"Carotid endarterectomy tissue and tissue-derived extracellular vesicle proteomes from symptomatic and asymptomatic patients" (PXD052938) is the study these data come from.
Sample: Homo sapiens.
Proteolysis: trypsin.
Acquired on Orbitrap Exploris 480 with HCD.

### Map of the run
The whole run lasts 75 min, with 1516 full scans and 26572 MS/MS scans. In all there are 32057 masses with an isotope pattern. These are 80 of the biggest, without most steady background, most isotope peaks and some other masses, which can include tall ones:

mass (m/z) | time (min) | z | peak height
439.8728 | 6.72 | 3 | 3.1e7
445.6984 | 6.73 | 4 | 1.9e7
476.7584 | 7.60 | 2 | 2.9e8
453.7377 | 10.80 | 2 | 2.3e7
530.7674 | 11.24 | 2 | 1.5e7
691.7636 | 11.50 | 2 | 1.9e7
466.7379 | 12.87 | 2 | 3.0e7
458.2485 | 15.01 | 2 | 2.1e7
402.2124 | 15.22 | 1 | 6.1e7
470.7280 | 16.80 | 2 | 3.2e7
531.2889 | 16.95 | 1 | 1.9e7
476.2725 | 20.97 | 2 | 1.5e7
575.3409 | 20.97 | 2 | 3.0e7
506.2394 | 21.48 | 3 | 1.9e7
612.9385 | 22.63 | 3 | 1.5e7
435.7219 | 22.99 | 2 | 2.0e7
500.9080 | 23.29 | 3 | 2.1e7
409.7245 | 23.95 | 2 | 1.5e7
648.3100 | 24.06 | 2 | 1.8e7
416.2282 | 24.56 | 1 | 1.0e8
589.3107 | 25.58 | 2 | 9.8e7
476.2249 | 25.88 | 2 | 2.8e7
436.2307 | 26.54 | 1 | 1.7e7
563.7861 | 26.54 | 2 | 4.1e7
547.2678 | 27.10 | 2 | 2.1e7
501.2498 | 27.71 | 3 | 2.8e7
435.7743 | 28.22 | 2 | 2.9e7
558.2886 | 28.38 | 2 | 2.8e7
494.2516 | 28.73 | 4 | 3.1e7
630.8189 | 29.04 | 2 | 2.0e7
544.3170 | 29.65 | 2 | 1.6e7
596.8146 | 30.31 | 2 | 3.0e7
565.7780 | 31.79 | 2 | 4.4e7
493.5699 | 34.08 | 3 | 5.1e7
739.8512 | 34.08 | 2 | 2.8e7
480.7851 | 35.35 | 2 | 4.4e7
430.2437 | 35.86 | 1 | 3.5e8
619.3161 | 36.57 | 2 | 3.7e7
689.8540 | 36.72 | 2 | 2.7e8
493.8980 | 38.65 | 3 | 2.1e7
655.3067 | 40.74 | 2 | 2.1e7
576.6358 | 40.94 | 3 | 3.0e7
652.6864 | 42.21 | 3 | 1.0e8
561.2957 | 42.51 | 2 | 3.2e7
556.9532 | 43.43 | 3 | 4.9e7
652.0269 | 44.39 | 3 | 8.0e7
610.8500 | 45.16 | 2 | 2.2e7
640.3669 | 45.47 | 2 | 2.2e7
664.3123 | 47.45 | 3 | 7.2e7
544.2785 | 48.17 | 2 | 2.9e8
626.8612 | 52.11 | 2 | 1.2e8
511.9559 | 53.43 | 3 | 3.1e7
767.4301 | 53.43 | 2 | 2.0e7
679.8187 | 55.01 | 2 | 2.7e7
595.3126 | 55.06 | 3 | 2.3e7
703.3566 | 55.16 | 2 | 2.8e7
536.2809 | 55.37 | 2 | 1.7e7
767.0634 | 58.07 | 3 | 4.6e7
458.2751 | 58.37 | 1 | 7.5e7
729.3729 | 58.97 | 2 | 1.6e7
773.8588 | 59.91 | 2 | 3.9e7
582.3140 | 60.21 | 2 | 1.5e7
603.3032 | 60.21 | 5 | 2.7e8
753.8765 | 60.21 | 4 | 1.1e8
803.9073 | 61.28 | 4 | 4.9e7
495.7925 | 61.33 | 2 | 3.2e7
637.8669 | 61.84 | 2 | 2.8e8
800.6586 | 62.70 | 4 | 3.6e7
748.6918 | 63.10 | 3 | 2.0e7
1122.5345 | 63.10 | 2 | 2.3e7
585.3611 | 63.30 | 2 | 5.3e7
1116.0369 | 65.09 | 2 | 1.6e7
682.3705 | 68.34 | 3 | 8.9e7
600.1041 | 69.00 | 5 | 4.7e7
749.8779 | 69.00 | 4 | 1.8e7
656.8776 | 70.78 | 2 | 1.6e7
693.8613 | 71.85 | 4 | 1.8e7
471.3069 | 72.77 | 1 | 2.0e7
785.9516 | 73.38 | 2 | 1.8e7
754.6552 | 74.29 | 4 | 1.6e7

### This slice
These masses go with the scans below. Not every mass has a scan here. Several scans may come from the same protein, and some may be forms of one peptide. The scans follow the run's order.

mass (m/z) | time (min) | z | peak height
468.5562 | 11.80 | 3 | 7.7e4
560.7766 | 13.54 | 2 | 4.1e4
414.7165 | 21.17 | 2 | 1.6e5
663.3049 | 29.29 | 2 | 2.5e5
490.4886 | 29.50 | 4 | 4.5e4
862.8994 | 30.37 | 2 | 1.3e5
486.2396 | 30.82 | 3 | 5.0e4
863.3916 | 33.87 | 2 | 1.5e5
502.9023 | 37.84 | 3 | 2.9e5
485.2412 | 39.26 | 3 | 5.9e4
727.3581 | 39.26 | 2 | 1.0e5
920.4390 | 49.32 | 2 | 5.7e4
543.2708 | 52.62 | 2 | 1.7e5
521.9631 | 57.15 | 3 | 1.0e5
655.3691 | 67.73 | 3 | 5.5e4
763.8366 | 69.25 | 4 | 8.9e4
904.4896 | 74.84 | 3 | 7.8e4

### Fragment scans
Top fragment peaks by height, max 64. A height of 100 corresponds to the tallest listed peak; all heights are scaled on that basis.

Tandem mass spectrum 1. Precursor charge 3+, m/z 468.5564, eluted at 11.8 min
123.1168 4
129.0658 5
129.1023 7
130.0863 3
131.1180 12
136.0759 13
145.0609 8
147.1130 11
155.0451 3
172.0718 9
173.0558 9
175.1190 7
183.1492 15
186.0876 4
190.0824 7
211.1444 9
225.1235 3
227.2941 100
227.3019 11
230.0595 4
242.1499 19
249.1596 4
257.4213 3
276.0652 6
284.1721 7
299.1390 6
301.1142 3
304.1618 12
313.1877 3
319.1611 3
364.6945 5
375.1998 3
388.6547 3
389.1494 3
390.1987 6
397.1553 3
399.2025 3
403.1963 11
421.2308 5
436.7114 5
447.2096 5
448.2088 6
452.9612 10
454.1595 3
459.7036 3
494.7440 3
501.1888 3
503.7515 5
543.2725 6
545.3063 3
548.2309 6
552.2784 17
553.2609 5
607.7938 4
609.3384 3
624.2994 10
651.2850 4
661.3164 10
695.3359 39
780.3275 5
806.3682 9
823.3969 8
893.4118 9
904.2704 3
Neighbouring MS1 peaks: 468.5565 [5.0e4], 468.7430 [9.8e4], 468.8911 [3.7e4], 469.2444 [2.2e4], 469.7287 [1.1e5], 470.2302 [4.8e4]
Suggested sequence: DGQPLLEDDHHK
Chance of being right: 99%
Protein: Hemicentin-1 (HMCN1, Q96RW7)
Marked peaks:
| m/z | ion |
|---|---|
| 147.1130 | y1 |
| 284.1721 | y2 |
| 421.2308 | y3 |
| 651.2850 | y5 |
| 780.3275 | y6 |
| 893.4118 | y7 |
| 447.2096 | y7 2+ |
| 503.7515 | y8 2+ |
| 552.2784 | y9 2+ |
| 173.0558 | b2 |
| 301.1142 | b3 |
| 129.1023 | y1-H2O |
| 130.0863 | y1-NH3 |
| 494.7440 | y8-H2O 2+ |
| 543.2725 | y9-H2O 2+ |
| 607.7938 | y10-NH3 2+ |
| 155.0451 | b2-H2O |
| 145.0609 | a2 |
Likely co-fragmented peptide: LQAAYAGDK (2+), giving b2 242.1499, b3 313.1877, y3 319.1611, y4 390.1987, y5 553.2609, y6 624.2994, y7 695.3359, y8 823.3969

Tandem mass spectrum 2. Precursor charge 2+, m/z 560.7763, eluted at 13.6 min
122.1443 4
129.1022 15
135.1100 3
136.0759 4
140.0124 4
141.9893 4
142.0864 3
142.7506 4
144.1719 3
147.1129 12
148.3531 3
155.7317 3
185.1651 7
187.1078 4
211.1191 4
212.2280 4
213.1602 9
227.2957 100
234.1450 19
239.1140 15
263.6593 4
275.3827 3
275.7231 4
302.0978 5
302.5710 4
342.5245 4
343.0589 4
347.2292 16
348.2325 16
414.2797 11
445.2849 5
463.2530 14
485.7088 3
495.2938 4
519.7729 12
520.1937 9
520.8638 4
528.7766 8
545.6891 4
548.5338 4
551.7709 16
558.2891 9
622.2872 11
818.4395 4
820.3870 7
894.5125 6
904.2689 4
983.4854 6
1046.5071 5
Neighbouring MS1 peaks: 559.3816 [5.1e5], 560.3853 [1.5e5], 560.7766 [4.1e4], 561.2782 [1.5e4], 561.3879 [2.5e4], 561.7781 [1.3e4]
Suggested sequence: HTFLPSGSM(ox)K
Chance of being right: 90%
Protein: Hemicentin-1 (HMCN1, Q96RW7)
Marked peaks:
| m/z | ion |
|---|---|
| 147.1129 | y1 |
| 622.2872 | y6 |
| 983.4854 | y9 |
| 239.1140 | b2 |
| 129.1022 | y1-H2O |
| 558.2891 | y6-CH4SO |
| 818.4395 | y8-CH4SO |
| 211.1191 | a2 |
| 528.7766 | precursor-CH4SO 2+ |
| 551.7709 | precursor-H2O 2+ |

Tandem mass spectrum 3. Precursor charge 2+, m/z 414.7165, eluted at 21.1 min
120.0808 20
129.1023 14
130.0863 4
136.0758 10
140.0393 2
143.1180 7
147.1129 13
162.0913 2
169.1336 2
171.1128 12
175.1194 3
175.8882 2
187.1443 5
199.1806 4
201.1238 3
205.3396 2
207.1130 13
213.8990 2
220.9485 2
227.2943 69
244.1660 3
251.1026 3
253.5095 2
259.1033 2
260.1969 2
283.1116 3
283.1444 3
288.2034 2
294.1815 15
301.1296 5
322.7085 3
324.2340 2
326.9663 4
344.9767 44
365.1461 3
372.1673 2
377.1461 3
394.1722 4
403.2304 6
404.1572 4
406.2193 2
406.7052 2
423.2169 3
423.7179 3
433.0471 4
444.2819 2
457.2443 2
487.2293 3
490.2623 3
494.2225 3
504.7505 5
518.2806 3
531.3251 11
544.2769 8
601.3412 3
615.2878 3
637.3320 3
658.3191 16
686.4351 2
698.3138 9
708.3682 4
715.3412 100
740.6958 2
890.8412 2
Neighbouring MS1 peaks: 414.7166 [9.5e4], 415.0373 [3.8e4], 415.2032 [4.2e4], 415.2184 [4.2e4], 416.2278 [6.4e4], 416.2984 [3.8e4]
Suggested sequence: IGNSYFK
Chance of being right: 99%
Protein: Stress-induced-phosphoprotein 1 (STIP1, P31948)
Marked peaks:
| m/z | ion |
|---|---|
| 147.1129 | y1 |
| 294.1815 | y2 |
| 457.2443 | y3 |
| 544.2769 | y4 |
| 658.3191 | y5 |
| 715.3412 | y6 |
| 171.1128 | b2 |
| 129.1023 | y1-H2O |
| 130.0863 | y1-NH3 |
| 698.3138 | y6-NH3 |
| 143.1180 | a2 |
| 251.1026 | int. SY |
| 259.1033 | int. GNS |
| 365.1461 | int. NSY |
| 120.0808 | F immonium |
| 136.0758 | Y immonium |

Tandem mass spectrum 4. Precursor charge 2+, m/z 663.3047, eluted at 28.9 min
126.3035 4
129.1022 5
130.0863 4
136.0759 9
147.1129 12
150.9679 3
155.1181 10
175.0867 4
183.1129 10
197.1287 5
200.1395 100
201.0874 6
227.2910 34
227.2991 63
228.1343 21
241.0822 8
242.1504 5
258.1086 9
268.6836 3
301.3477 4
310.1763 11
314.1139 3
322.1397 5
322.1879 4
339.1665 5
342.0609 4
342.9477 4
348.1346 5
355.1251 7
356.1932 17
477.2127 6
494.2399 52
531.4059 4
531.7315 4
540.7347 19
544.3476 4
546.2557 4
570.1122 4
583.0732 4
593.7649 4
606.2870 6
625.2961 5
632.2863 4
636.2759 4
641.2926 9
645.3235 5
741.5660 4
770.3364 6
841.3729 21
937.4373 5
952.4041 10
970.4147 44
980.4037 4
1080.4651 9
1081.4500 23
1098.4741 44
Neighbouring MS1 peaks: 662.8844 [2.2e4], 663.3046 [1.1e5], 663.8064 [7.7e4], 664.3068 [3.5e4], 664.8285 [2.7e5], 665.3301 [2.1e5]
Suggested sequence: no reliable match

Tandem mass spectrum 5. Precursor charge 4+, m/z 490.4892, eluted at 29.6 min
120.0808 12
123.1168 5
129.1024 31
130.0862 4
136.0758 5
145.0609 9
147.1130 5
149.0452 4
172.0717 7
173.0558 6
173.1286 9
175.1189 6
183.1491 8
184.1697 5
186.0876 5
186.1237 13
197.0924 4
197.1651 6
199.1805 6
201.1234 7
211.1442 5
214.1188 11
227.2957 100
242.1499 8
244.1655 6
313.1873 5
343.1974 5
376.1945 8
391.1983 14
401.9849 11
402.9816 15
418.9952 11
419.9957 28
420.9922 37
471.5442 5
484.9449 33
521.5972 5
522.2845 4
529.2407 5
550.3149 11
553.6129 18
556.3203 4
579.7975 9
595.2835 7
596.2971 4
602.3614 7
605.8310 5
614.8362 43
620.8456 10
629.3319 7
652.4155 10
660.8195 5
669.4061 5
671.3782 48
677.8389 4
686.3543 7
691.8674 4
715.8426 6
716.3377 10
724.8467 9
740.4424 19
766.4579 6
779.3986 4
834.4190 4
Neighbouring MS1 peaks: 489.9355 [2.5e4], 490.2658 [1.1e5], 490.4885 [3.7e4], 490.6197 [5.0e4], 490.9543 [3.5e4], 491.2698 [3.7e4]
Suggested sequence: DGQPLQEDEAHHIISGGR
Chance of being right: 90%
Protein: Hemicentin-1 (HMCN1, Q96RW7)
Marked peaks:
| m/z | ion |
|---|---|
| 175.1189 | y1 |
| 376.1945 | y4 |
| 602.3614 | y6 |
| 596.2971 | y11 2+ |
| 660.8195 | y12 2+ |
| 724.8467 | y13 2+ |
| 553.6129 | y15 3+ |
| 173.0558 | b2 |
| 715.8426 | y13-H2O 2+ |
| 716.3377 | y13-NH3 2+ |
| 145.0609 | a2 |

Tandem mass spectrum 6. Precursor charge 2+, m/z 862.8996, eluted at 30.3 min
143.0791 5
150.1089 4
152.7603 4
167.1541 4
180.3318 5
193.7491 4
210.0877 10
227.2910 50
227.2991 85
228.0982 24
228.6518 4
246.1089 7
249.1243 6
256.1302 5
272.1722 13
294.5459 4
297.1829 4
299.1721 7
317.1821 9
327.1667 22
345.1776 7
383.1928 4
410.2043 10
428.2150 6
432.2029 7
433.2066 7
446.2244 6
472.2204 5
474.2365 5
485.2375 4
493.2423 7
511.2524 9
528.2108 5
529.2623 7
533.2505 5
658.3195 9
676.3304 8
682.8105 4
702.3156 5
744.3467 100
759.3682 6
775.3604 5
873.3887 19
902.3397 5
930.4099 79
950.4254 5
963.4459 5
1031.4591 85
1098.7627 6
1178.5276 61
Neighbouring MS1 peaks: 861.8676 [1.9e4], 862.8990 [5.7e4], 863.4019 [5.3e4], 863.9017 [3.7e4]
Suggested sequence: ASSVTTFTGEPNTC(cam)PR
Chance of being right: 99%
Protein: Cysteine-rich protein 2 (CRIP2, P52943)
Marked peaks:
| m/z | ion |
|---|---|
| 272.1722 | y2 |
| 432.2029 | y3 |
| 533.2505 | y4 |
| 744.3467 | y6 |
| 873.3887 | y7 |
| 930.4099 | y8 |
| 1031.4591 | y9 |
| 1178.5276 | y10 |
| 246.1089 | b3 |
| 345.1776 | b4 |
| 446.2244 | b5 |
| 228.0982 | b3-H2O |
| 327.1667 | b4-H2O |
| 428.2150 | b5-H2O |
| 529.2623 | b6-H2O |
| 676.3304 | b7-H2O |
| 963.4459 | b10-H2O |
| 317.1821 | a4 |
| 249.1243 | int. TF |

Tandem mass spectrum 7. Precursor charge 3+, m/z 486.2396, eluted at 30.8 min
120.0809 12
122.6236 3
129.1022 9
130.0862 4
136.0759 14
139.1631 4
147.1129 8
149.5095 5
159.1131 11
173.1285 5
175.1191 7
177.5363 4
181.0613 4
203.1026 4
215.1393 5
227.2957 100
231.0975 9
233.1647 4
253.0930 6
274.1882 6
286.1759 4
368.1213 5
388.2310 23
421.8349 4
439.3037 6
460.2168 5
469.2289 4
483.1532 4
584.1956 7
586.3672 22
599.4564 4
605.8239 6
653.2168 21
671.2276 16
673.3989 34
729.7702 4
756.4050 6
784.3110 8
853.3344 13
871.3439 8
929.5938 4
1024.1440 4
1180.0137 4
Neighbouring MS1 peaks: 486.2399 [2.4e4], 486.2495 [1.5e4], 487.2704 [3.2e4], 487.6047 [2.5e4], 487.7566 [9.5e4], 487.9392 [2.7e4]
Suggested sequence: DHDSESLSVVNVR
Chance of being right: 99%
Protein: Hemicentin-1 (HMCN1, Q96RW7)
Marked peaks:
| m/z | ion |
|---|---|
| 175.1191 | y1 |
| 274.1882 | y2 |
| 388.2310 | y3 |
| 586.3672 | y5 |
| 673.3989 | y6 |
| 253.0930 | b2 |
| 368.1213 | b3 |
| 584.1956 | b5 |
| 671.2276 | b6 |
| 784.3110 | b7 |
| 871.3439 | b8 |
| 653.2168 | b6-H2O |
| 853.3344 | b8-H2O |
| 286.1759 | int. SVV |

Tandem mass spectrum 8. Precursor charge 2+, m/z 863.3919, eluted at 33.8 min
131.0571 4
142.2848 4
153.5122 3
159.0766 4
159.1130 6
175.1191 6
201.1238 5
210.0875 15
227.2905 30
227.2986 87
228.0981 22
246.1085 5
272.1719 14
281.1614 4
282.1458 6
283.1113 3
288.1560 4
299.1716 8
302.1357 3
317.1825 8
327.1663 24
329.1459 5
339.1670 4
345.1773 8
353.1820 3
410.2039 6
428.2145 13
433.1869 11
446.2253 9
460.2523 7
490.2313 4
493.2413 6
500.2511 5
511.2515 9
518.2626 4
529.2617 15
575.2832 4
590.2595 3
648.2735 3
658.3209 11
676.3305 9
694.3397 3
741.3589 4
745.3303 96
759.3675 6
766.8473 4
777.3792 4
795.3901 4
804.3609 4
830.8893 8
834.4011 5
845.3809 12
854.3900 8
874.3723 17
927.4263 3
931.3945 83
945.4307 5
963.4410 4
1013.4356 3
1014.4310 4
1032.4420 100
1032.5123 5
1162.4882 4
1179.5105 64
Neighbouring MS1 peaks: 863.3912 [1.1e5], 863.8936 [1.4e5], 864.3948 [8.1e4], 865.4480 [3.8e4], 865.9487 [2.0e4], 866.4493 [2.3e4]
Against scan 6, the neutral mass is about 0.98 Da heavier. The peaks in common include that scan's b3, b4, b5 and y2. Moved by the same mass: scan 6's y6 to 745.3303, y7 to 874.3723, y8 to 931.3945, y9 to 1032.4420, y10 to 1179.5105.
Suggested sequence: ASSVTTFTGEPN(deam)TC(cam)PR
Chance of being right: 95%
Protein: Cysteine-rich protein 2 (CRIP2, P52943)
Marked peaks:
| m/z | ion |
|---|---|
| 175.1191 | y1 |
| 272.1719 | y2 |
| 648.2735 | y5 |
| 745.3303 | y6 |
| 874.3723 | y7 |
| 931.3945 | y8 |
| 1032.4420 | y9 |
| 1179.5105 | y10 |
| 590.2595 | y10 2+ |
| 159.0766 | b2 |
| 246.1085 | b3 |
| 345.1773 | b4 |
| 446.2253 | b5 |
| 694.3397 | b7 |
| 795.3901 | b8 |
| 1014.4310 | y9-H2O |
| 1162.4882 | y10-NH3 |
| 228.0981 | b3-H2O |
| 327.1663 | b4-H2O |
| 428.2145 | b5-H2O |
| 529.2617 | b6-H2O |
| 676.3305 | b7-H2O |
| 777.3792 | b8-H2O |
| 834.4011 | b9-H2O |
| 963.4410 | b10-H2O |
| 317.1825 | a4 |
| 854.3900 | precursor-H2O 2+ |
| 201.1238 | int. VT |
| 288.1560 | int. SVT |

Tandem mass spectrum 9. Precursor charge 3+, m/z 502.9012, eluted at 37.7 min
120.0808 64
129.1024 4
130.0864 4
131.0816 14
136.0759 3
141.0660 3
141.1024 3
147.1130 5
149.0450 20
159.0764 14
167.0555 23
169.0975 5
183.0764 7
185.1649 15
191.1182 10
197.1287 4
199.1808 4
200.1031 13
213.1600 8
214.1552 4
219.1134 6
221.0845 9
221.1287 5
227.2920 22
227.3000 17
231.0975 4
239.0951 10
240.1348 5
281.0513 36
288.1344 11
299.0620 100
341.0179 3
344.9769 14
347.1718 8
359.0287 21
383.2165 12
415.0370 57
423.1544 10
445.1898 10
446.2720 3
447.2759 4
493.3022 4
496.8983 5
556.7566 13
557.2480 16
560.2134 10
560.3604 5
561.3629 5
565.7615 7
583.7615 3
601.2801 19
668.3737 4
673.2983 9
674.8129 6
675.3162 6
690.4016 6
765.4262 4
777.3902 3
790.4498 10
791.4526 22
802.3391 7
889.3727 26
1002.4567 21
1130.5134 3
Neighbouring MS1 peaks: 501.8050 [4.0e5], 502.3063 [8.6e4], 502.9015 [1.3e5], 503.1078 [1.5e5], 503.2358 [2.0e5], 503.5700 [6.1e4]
Suggested sequence: unknown

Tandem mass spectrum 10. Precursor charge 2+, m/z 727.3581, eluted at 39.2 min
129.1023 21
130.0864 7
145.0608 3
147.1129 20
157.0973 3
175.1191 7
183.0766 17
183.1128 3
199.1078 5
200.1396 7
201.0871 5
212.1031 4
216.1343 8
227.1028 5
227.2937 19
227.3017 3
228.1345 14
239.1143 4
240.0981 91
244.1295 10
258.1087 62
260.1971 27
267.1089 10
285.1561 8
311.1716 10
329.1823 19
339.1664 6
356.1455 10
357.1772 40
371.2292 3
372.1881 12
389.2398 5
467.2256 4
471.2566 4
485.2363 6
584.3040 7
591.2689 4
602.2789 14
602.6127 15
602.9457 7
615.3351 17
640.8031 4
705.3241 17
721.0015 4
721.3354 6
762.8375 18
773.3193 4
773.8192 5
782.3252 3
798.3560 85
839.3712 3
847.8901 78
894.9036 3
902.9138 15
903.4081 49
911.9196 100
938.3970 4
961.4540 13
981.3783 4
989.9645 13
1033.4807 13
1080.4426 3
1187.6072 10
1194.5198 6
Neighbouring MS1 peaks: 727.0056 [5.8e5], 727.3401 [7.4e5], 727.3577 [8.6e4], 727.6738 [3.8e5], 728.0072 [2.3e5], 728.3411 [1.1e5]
Suggested sequence: HEWQVNGLDDIK
Chance of being right: 90%
Protein: Cofilin-2 (CFL2, Q9Y281)
Marked peaks:
| m/z | ion |
|---|---|
| 147.1129 | y1 |
| 260.1971 | y2 |
| 1187.6072 | y10 |
| 267.1089 | b2 |
| 1194.5198 | b10 |
| 129.1023 | y1-H2O |
| 130.0864 | y1-NH3 |
| 239.1143 | a2 |

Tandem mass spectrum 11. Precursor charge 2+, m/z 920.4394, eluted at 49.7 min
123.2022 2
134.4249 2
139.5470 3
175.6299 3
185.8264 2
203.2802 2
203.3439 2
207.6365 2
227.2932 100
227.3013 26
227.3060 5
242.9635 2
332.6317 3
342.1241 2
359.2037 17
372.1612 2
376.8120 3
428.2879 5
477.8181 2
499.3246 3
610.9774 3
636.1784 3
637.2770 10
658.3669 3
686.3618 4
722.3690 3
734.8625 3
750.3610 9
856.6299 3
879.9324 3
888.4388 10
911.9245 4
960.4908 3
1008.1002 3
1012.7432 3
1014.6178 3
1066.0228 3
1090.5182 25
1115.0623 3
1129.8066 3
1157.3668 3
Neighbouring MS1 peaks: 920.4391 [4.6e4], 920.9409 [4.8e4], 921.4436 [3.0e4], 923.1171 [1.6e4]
Suggested sequence: (pyro)-QLM(ox)HQLPIYDQDPSR
Chance of being right: 90%
Protein: LIM and cysteine-rich domains protein 1 (LMCD1, Q9NZU5)
Marked peaks:
| m/z | ion |
|---|---|
| 359.2037 | y3 |
| 1090.5182 | y9 |
| 734.8625 | y12 2+ |
| 372.1612 | b3 |
| 637.2770 | b5 |
| 750.3610 | b6 |
| 960.4908 | b8 |
| 686.3618 | b6-CH4SO |
| 722.3690 | a6 |
| 888.4388 | precursor-CH4SO 2+ |
| 911.9245 | precursor-NH3 2+ |

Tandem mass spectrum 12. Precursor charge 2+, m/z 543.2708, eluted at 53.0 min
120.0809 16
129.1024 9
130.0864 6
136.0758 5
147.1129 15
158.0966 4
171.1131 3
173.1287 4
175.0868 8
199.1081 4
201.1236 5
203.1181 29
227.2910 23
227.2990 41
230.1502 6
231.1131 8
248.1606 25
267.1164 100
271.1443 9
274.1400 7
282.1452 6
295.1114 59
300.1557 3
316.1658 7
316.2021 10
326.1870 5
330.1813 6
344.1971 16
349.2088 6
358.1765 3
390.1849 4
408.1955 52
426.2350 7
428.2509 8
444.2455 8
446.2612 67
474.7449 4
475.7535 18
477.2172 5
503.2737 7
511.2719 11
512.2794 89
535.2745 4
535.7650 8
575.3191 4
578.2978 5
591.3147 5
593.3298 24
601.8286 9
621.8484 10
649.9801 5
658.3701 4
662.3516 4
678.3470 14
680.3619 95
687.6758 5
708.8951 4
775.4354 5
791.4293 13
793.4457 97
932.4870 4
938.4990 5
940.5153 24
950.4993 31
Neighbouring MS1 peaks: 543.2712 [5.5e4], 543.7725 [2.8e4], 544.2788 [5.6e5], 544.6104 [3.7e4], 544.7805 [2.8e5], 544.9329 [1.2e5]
Suggested sequence: M(ox)FIAAPYEK
Chance of being right: 98%
Protein: Plasminogen activator inhibitor 1 (SERPINE1, P05121)
Marked peaks:
| m/z | ion |
|---|---|
| 147.1129 | y1 |
| 678.3470 | y6 |
| 791.4293 | y7 |
| 938.4990 | y8 |
| 295.1114 | b2 |
| 408.1955 | b3 |
| 129.1024 | y1-H2O |
| 130.0864 | y1-NH3 |
| 231.1131 | b2-CH4SO |
| 344.1971 | b3-CH4SO |
| 390.1849 | b3-H2O |
| 267.1164 | a2 |
| 511.2719 | precursor-CH4SO 2+ |
| 120.0809 | F immonium |
| 136.0758 | Y immonium |

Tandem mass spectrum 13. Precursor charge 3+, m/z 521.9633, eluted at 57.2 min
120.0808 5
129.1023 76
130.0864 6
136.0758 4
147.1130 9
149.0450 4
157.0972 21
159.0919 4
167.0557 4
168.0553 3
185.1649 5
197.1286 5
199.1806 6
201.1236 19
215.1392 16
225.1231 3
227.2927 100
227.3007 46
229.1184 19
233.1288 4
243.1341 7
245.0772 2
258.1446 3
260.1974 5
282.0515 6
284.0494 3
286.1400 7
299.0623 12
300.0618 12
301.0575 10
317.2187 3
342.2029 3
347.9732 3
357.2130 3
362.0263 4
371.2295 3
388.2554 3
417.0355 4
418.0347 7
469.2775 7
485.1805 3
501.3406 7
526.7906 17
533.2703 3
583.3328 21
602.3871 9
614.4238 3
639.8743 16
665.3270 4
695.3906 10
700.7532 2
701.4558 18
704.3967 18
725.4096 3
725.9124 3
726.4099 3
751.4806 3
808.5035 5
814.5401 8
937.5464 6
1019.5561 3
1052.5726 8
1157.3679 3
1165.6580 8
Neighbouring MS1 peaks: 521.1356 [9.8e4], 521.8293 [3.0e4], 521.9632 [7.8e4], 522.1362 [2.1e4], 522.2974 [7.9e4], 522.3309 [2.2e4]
Suggested sequence: GVEILDEGHILQLK
Chance of being right: 99%
Protein: Hemicentin-1 (HMCN1, Q96RW7)
Marked peaks:
| m/z | ion |
|---|---|
| 147.1130 | y1 |
| 260.1974 | y2 |
| 388.2554 | y3 |
| 501.3406 | y4 |
| 614.4238 | y5 |
| 751.4806 | y6 |
| 808.5035 | y7 |
| 937.5464 | y8 |
| 469.2775 | y8 2+ |
| 1052.5726 | y9 |
| 526.7906 | y9 2+ |
| 1165.6580 | y10 |
| 583.3328 | y10 2+ |
| 639.8743 | y11 2+ |
| 704.3967 | y12 2+ |
| 157.0972 | b2 |
| 286.1400 | b3 |
| 130.0864 | y1-NH3 |
| 371.2295 | y3-NH3 |
| 695.3906 | y12-H2O 2+ |
| 129.1023 | a2 |
| 258.1446 | a3 |
| 215.1392 | int. EI-CO |
| 225.1231 | int. EI-H2O |
| 243.1341 | int. EI |
| 245.0772 | int. DE |
Likely co-fragmented peptide: DLIVATIAVK (2+), giving b2 229.1184, y3 317.2187, b3 342.2029, y6 602.3871, y7 701.4558, y8 814.5401

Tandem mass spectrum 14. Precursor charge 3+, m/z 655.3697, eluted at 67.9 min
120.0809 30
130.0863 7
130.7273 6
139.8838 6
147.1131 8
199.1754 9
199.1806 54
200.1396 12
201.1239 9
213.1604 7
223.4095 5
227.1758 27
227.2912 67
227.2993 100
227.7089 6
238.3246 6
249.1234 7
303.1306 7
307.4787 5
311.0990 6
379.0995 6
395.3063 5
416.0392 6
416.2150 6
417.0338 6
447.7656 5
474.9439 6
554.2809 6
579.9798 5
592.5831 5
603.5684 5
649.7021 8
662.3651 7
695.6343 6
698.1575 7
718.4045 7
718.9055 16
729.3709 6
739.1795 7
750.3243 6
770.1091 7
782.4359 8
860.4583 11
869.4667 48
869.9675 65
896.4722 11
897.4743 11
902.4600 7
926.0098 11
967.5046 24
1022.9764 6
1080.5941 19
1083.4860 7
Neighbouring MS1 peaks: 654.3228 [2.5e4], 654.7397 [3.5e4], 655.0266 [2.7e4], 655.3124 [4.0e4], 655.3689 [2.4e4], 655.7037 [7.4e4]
Suggested sequence: ILSSGAIEILATQLNHAGR
Chance of being right: 90%
Protein: Hemicentin-1 (HMCN1, Q96RW7)
Marked peaks:
| m/z | ion |
|---|---|
| 554.2809 | y5 |
| 896.4722 | y8 |
| 967.5046 | y9 |
| 1080.5941 | y10 |
| 718.4045 | y13 2+ |
| 782.4359 | y15 2+ |
| 869.4667 | y17 2+ |
| 579.9798 | y17 3+ |
| 926.0098 | y18 2+ |
| 227.1758 | b2 |
| 860.4583 | y17-H2O 2+ |
| 199.1806 | a2 |
| 303.1306 | int. SSGA |
| 869.9675 | y17 2+ M+1 |
| 897.4743 | y8 M+1 |

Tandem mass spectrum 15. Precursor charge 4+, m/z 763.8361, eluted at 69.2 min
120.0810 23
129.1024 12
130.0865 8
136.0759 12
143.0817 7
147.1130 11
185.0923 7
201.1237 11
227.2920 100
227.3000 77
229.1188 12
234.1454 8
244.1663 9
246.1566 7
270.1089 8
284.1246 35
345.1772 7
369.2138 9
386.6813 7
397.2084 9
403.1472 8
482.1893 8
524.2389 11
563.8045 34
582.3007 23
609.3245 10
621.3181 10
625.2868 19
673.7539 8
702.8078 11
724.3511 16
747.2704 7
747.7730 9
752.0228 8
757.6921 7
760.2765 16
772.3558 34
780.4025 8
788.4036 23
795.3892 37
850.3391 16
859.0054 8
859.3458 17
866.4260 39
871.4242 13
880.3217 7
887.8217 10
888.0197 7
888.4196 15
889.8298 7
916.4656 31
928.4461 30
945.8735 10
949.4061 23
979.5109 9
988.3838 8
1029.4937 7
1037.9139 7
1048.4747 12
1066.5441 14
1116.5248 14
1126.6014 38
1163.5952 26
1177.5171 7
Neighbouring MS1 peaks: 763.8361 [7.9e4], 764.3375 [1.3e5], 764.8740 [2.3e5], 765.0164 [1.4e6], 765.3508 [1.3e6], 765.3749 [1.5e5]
Suggested sequence: SHC(cys)IAEVENDEM(ox)PADLPSLAADFVESK
Chance of being right: 80%
Protein: Albumin (ALB, P02768), if the peptide is right
Marked peaks:
| m/z | ion |
|---|---|
| 147.1130 | y1 |
| 234.1454 | y2 |
| 609.3245 | y5 |
| 724.3511 | y6 |
| 795.3892 | y7 |
| 866.4260 | y8 |
| 979.5109 | y9 |
| 1066.5441 | y10 |
| 1163.5952 | y11 |
| 582.3007 | y11 2+ |
| 780.4025 | y15 2+ |
| 760.2765 | b6 |
| 859.3458 | b7 |
| 988.3838 | b8 |
| 673.7539 | b11 2+ |
| 747.2704 | b12 2+ |
| 129.1024 | y1-H2O |
| 130.0865 | y1-NH3 |
| 345.1772 | y3-H2O |
| 880.3217 | b15-NH3 2+ |
| 284.1246 | int. PAD |
| 369.2138 | int. PSLA |
| 397.2084 | int. PADL |
| 120.0810 | F immonium |
| 747.7730 | b12 2+ M+1 |

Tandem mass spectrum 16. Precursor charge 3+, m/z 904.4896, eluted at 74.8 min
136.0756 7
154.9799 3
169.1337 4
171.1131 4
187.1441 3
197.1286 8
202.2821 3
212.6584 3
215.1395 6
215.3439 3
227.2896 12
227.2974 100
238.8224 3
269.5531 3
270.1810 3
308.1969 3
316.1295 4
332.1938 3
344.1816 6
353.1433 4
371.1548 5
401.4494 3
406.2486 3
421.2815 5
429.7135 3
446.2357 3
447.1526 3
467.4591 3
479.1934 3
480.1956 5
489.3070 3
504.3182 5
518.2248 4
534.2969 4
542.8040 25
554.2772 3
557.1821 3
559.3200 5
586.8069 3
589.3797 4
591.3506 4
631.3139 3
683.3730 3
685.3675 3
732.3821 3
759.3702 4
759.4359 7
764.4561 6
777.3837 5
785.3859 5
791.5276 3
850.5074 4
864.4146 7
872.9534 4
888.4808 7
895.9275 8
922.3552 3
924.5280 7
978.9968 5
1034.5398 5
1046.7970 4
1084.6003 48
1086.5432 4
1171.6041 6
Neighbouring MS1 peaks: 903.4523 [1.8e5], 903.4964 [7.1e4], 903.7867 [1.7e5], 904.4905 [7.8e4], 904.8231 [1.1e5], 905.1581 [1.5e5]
Suggested sequence: SM(ox)SLTLQSPPIITLEPVETVINAGGK
Chance of being right: 90%
Protein: Hemicentin-1 (HMCN1, Q96RW7)
Marked peaks:
| m/z | ion |
|---|---|
| 332.1938 | y4 |
| 446.2357 | y5 |
| 559.3200 | y6 |
| 759.4359 | y8 |
| 888.4808 | y9 |
| 1084.6003 | y11 |
| 542.8040 | y11 2+ |
| 924.5280 | y18 2+ |
| 777.3837 | b7 |
| 864.4146 | b8 |
| 1171.6041 | b11 |
| 518.2248 | b5-H2O |
| 631.3139 | b6-H2O |
| 759.3702 | b7-H2O |
| 308.1969 | int. PPI |
| 344.1816 | int. TLE |
| 421.2815 | int. PPII |

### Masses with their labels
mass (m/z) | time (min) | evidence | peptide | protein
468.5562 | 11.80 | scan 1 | DGQPLLEDDHHK | HMCN1
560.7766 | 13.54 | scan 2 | HTFLPSGSM(ox)K | HMCN1
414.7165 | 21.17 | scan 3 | IGNSYFK | STIP1
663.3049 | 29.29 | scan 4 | no label | -
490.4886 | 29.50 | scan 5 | DGQPLQEDEAHHIISGGR | HMCN1
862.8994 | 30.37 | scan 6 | ASSVTTFTGEPNTC(cam)PR | CRIP2
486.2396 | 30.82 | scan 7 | DHDSESLSVVNVR | HMCN1
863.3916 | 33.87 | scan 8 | ASSVTTFTGEPN(deam)TC(cam)PR | CRIP2
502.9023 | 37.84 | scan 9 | no label | -
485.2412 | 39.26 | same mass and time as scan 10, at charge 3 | HEWQVNGLDDIK | CFL2
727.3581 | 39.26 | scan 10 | HEWQVNGLDDIK | CFL2
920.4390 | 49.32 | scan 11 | (pyro)-QLM(ox)HQLPIYDQDPSR | LMCD1
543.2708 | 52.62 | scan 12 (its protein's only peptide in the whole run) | M(ox)FIAAPYEK | SERPINE1 (rests on one peptide)
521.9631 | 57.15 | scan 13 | GVEILDEGHILQLK | HMCN1
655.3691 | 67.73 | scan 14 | ILSSGAIEILATQLNHAGR | HMCN1
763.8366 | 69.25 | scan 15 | SHC(cys)IAEVENDEM(ox)PADLPSLAADFVESK (uncertain) | ALB, if the peptide is right
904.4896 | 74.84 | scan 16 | SM(ox)SLTLQSPPIITLEPVETVINAGGK | HMCN1

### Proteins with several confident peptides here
- Scans 1, 2, 5, 7, 13, 14 and 16: 7 peptides of Hemicentin-1 (HMCN1, Q96RW7). These scans cover residues 1127-1136, 2338-2351, 2516-2533, 2909-2920, 3060-3072, 3946-3964 and 4431-4456 of its 5635 residues.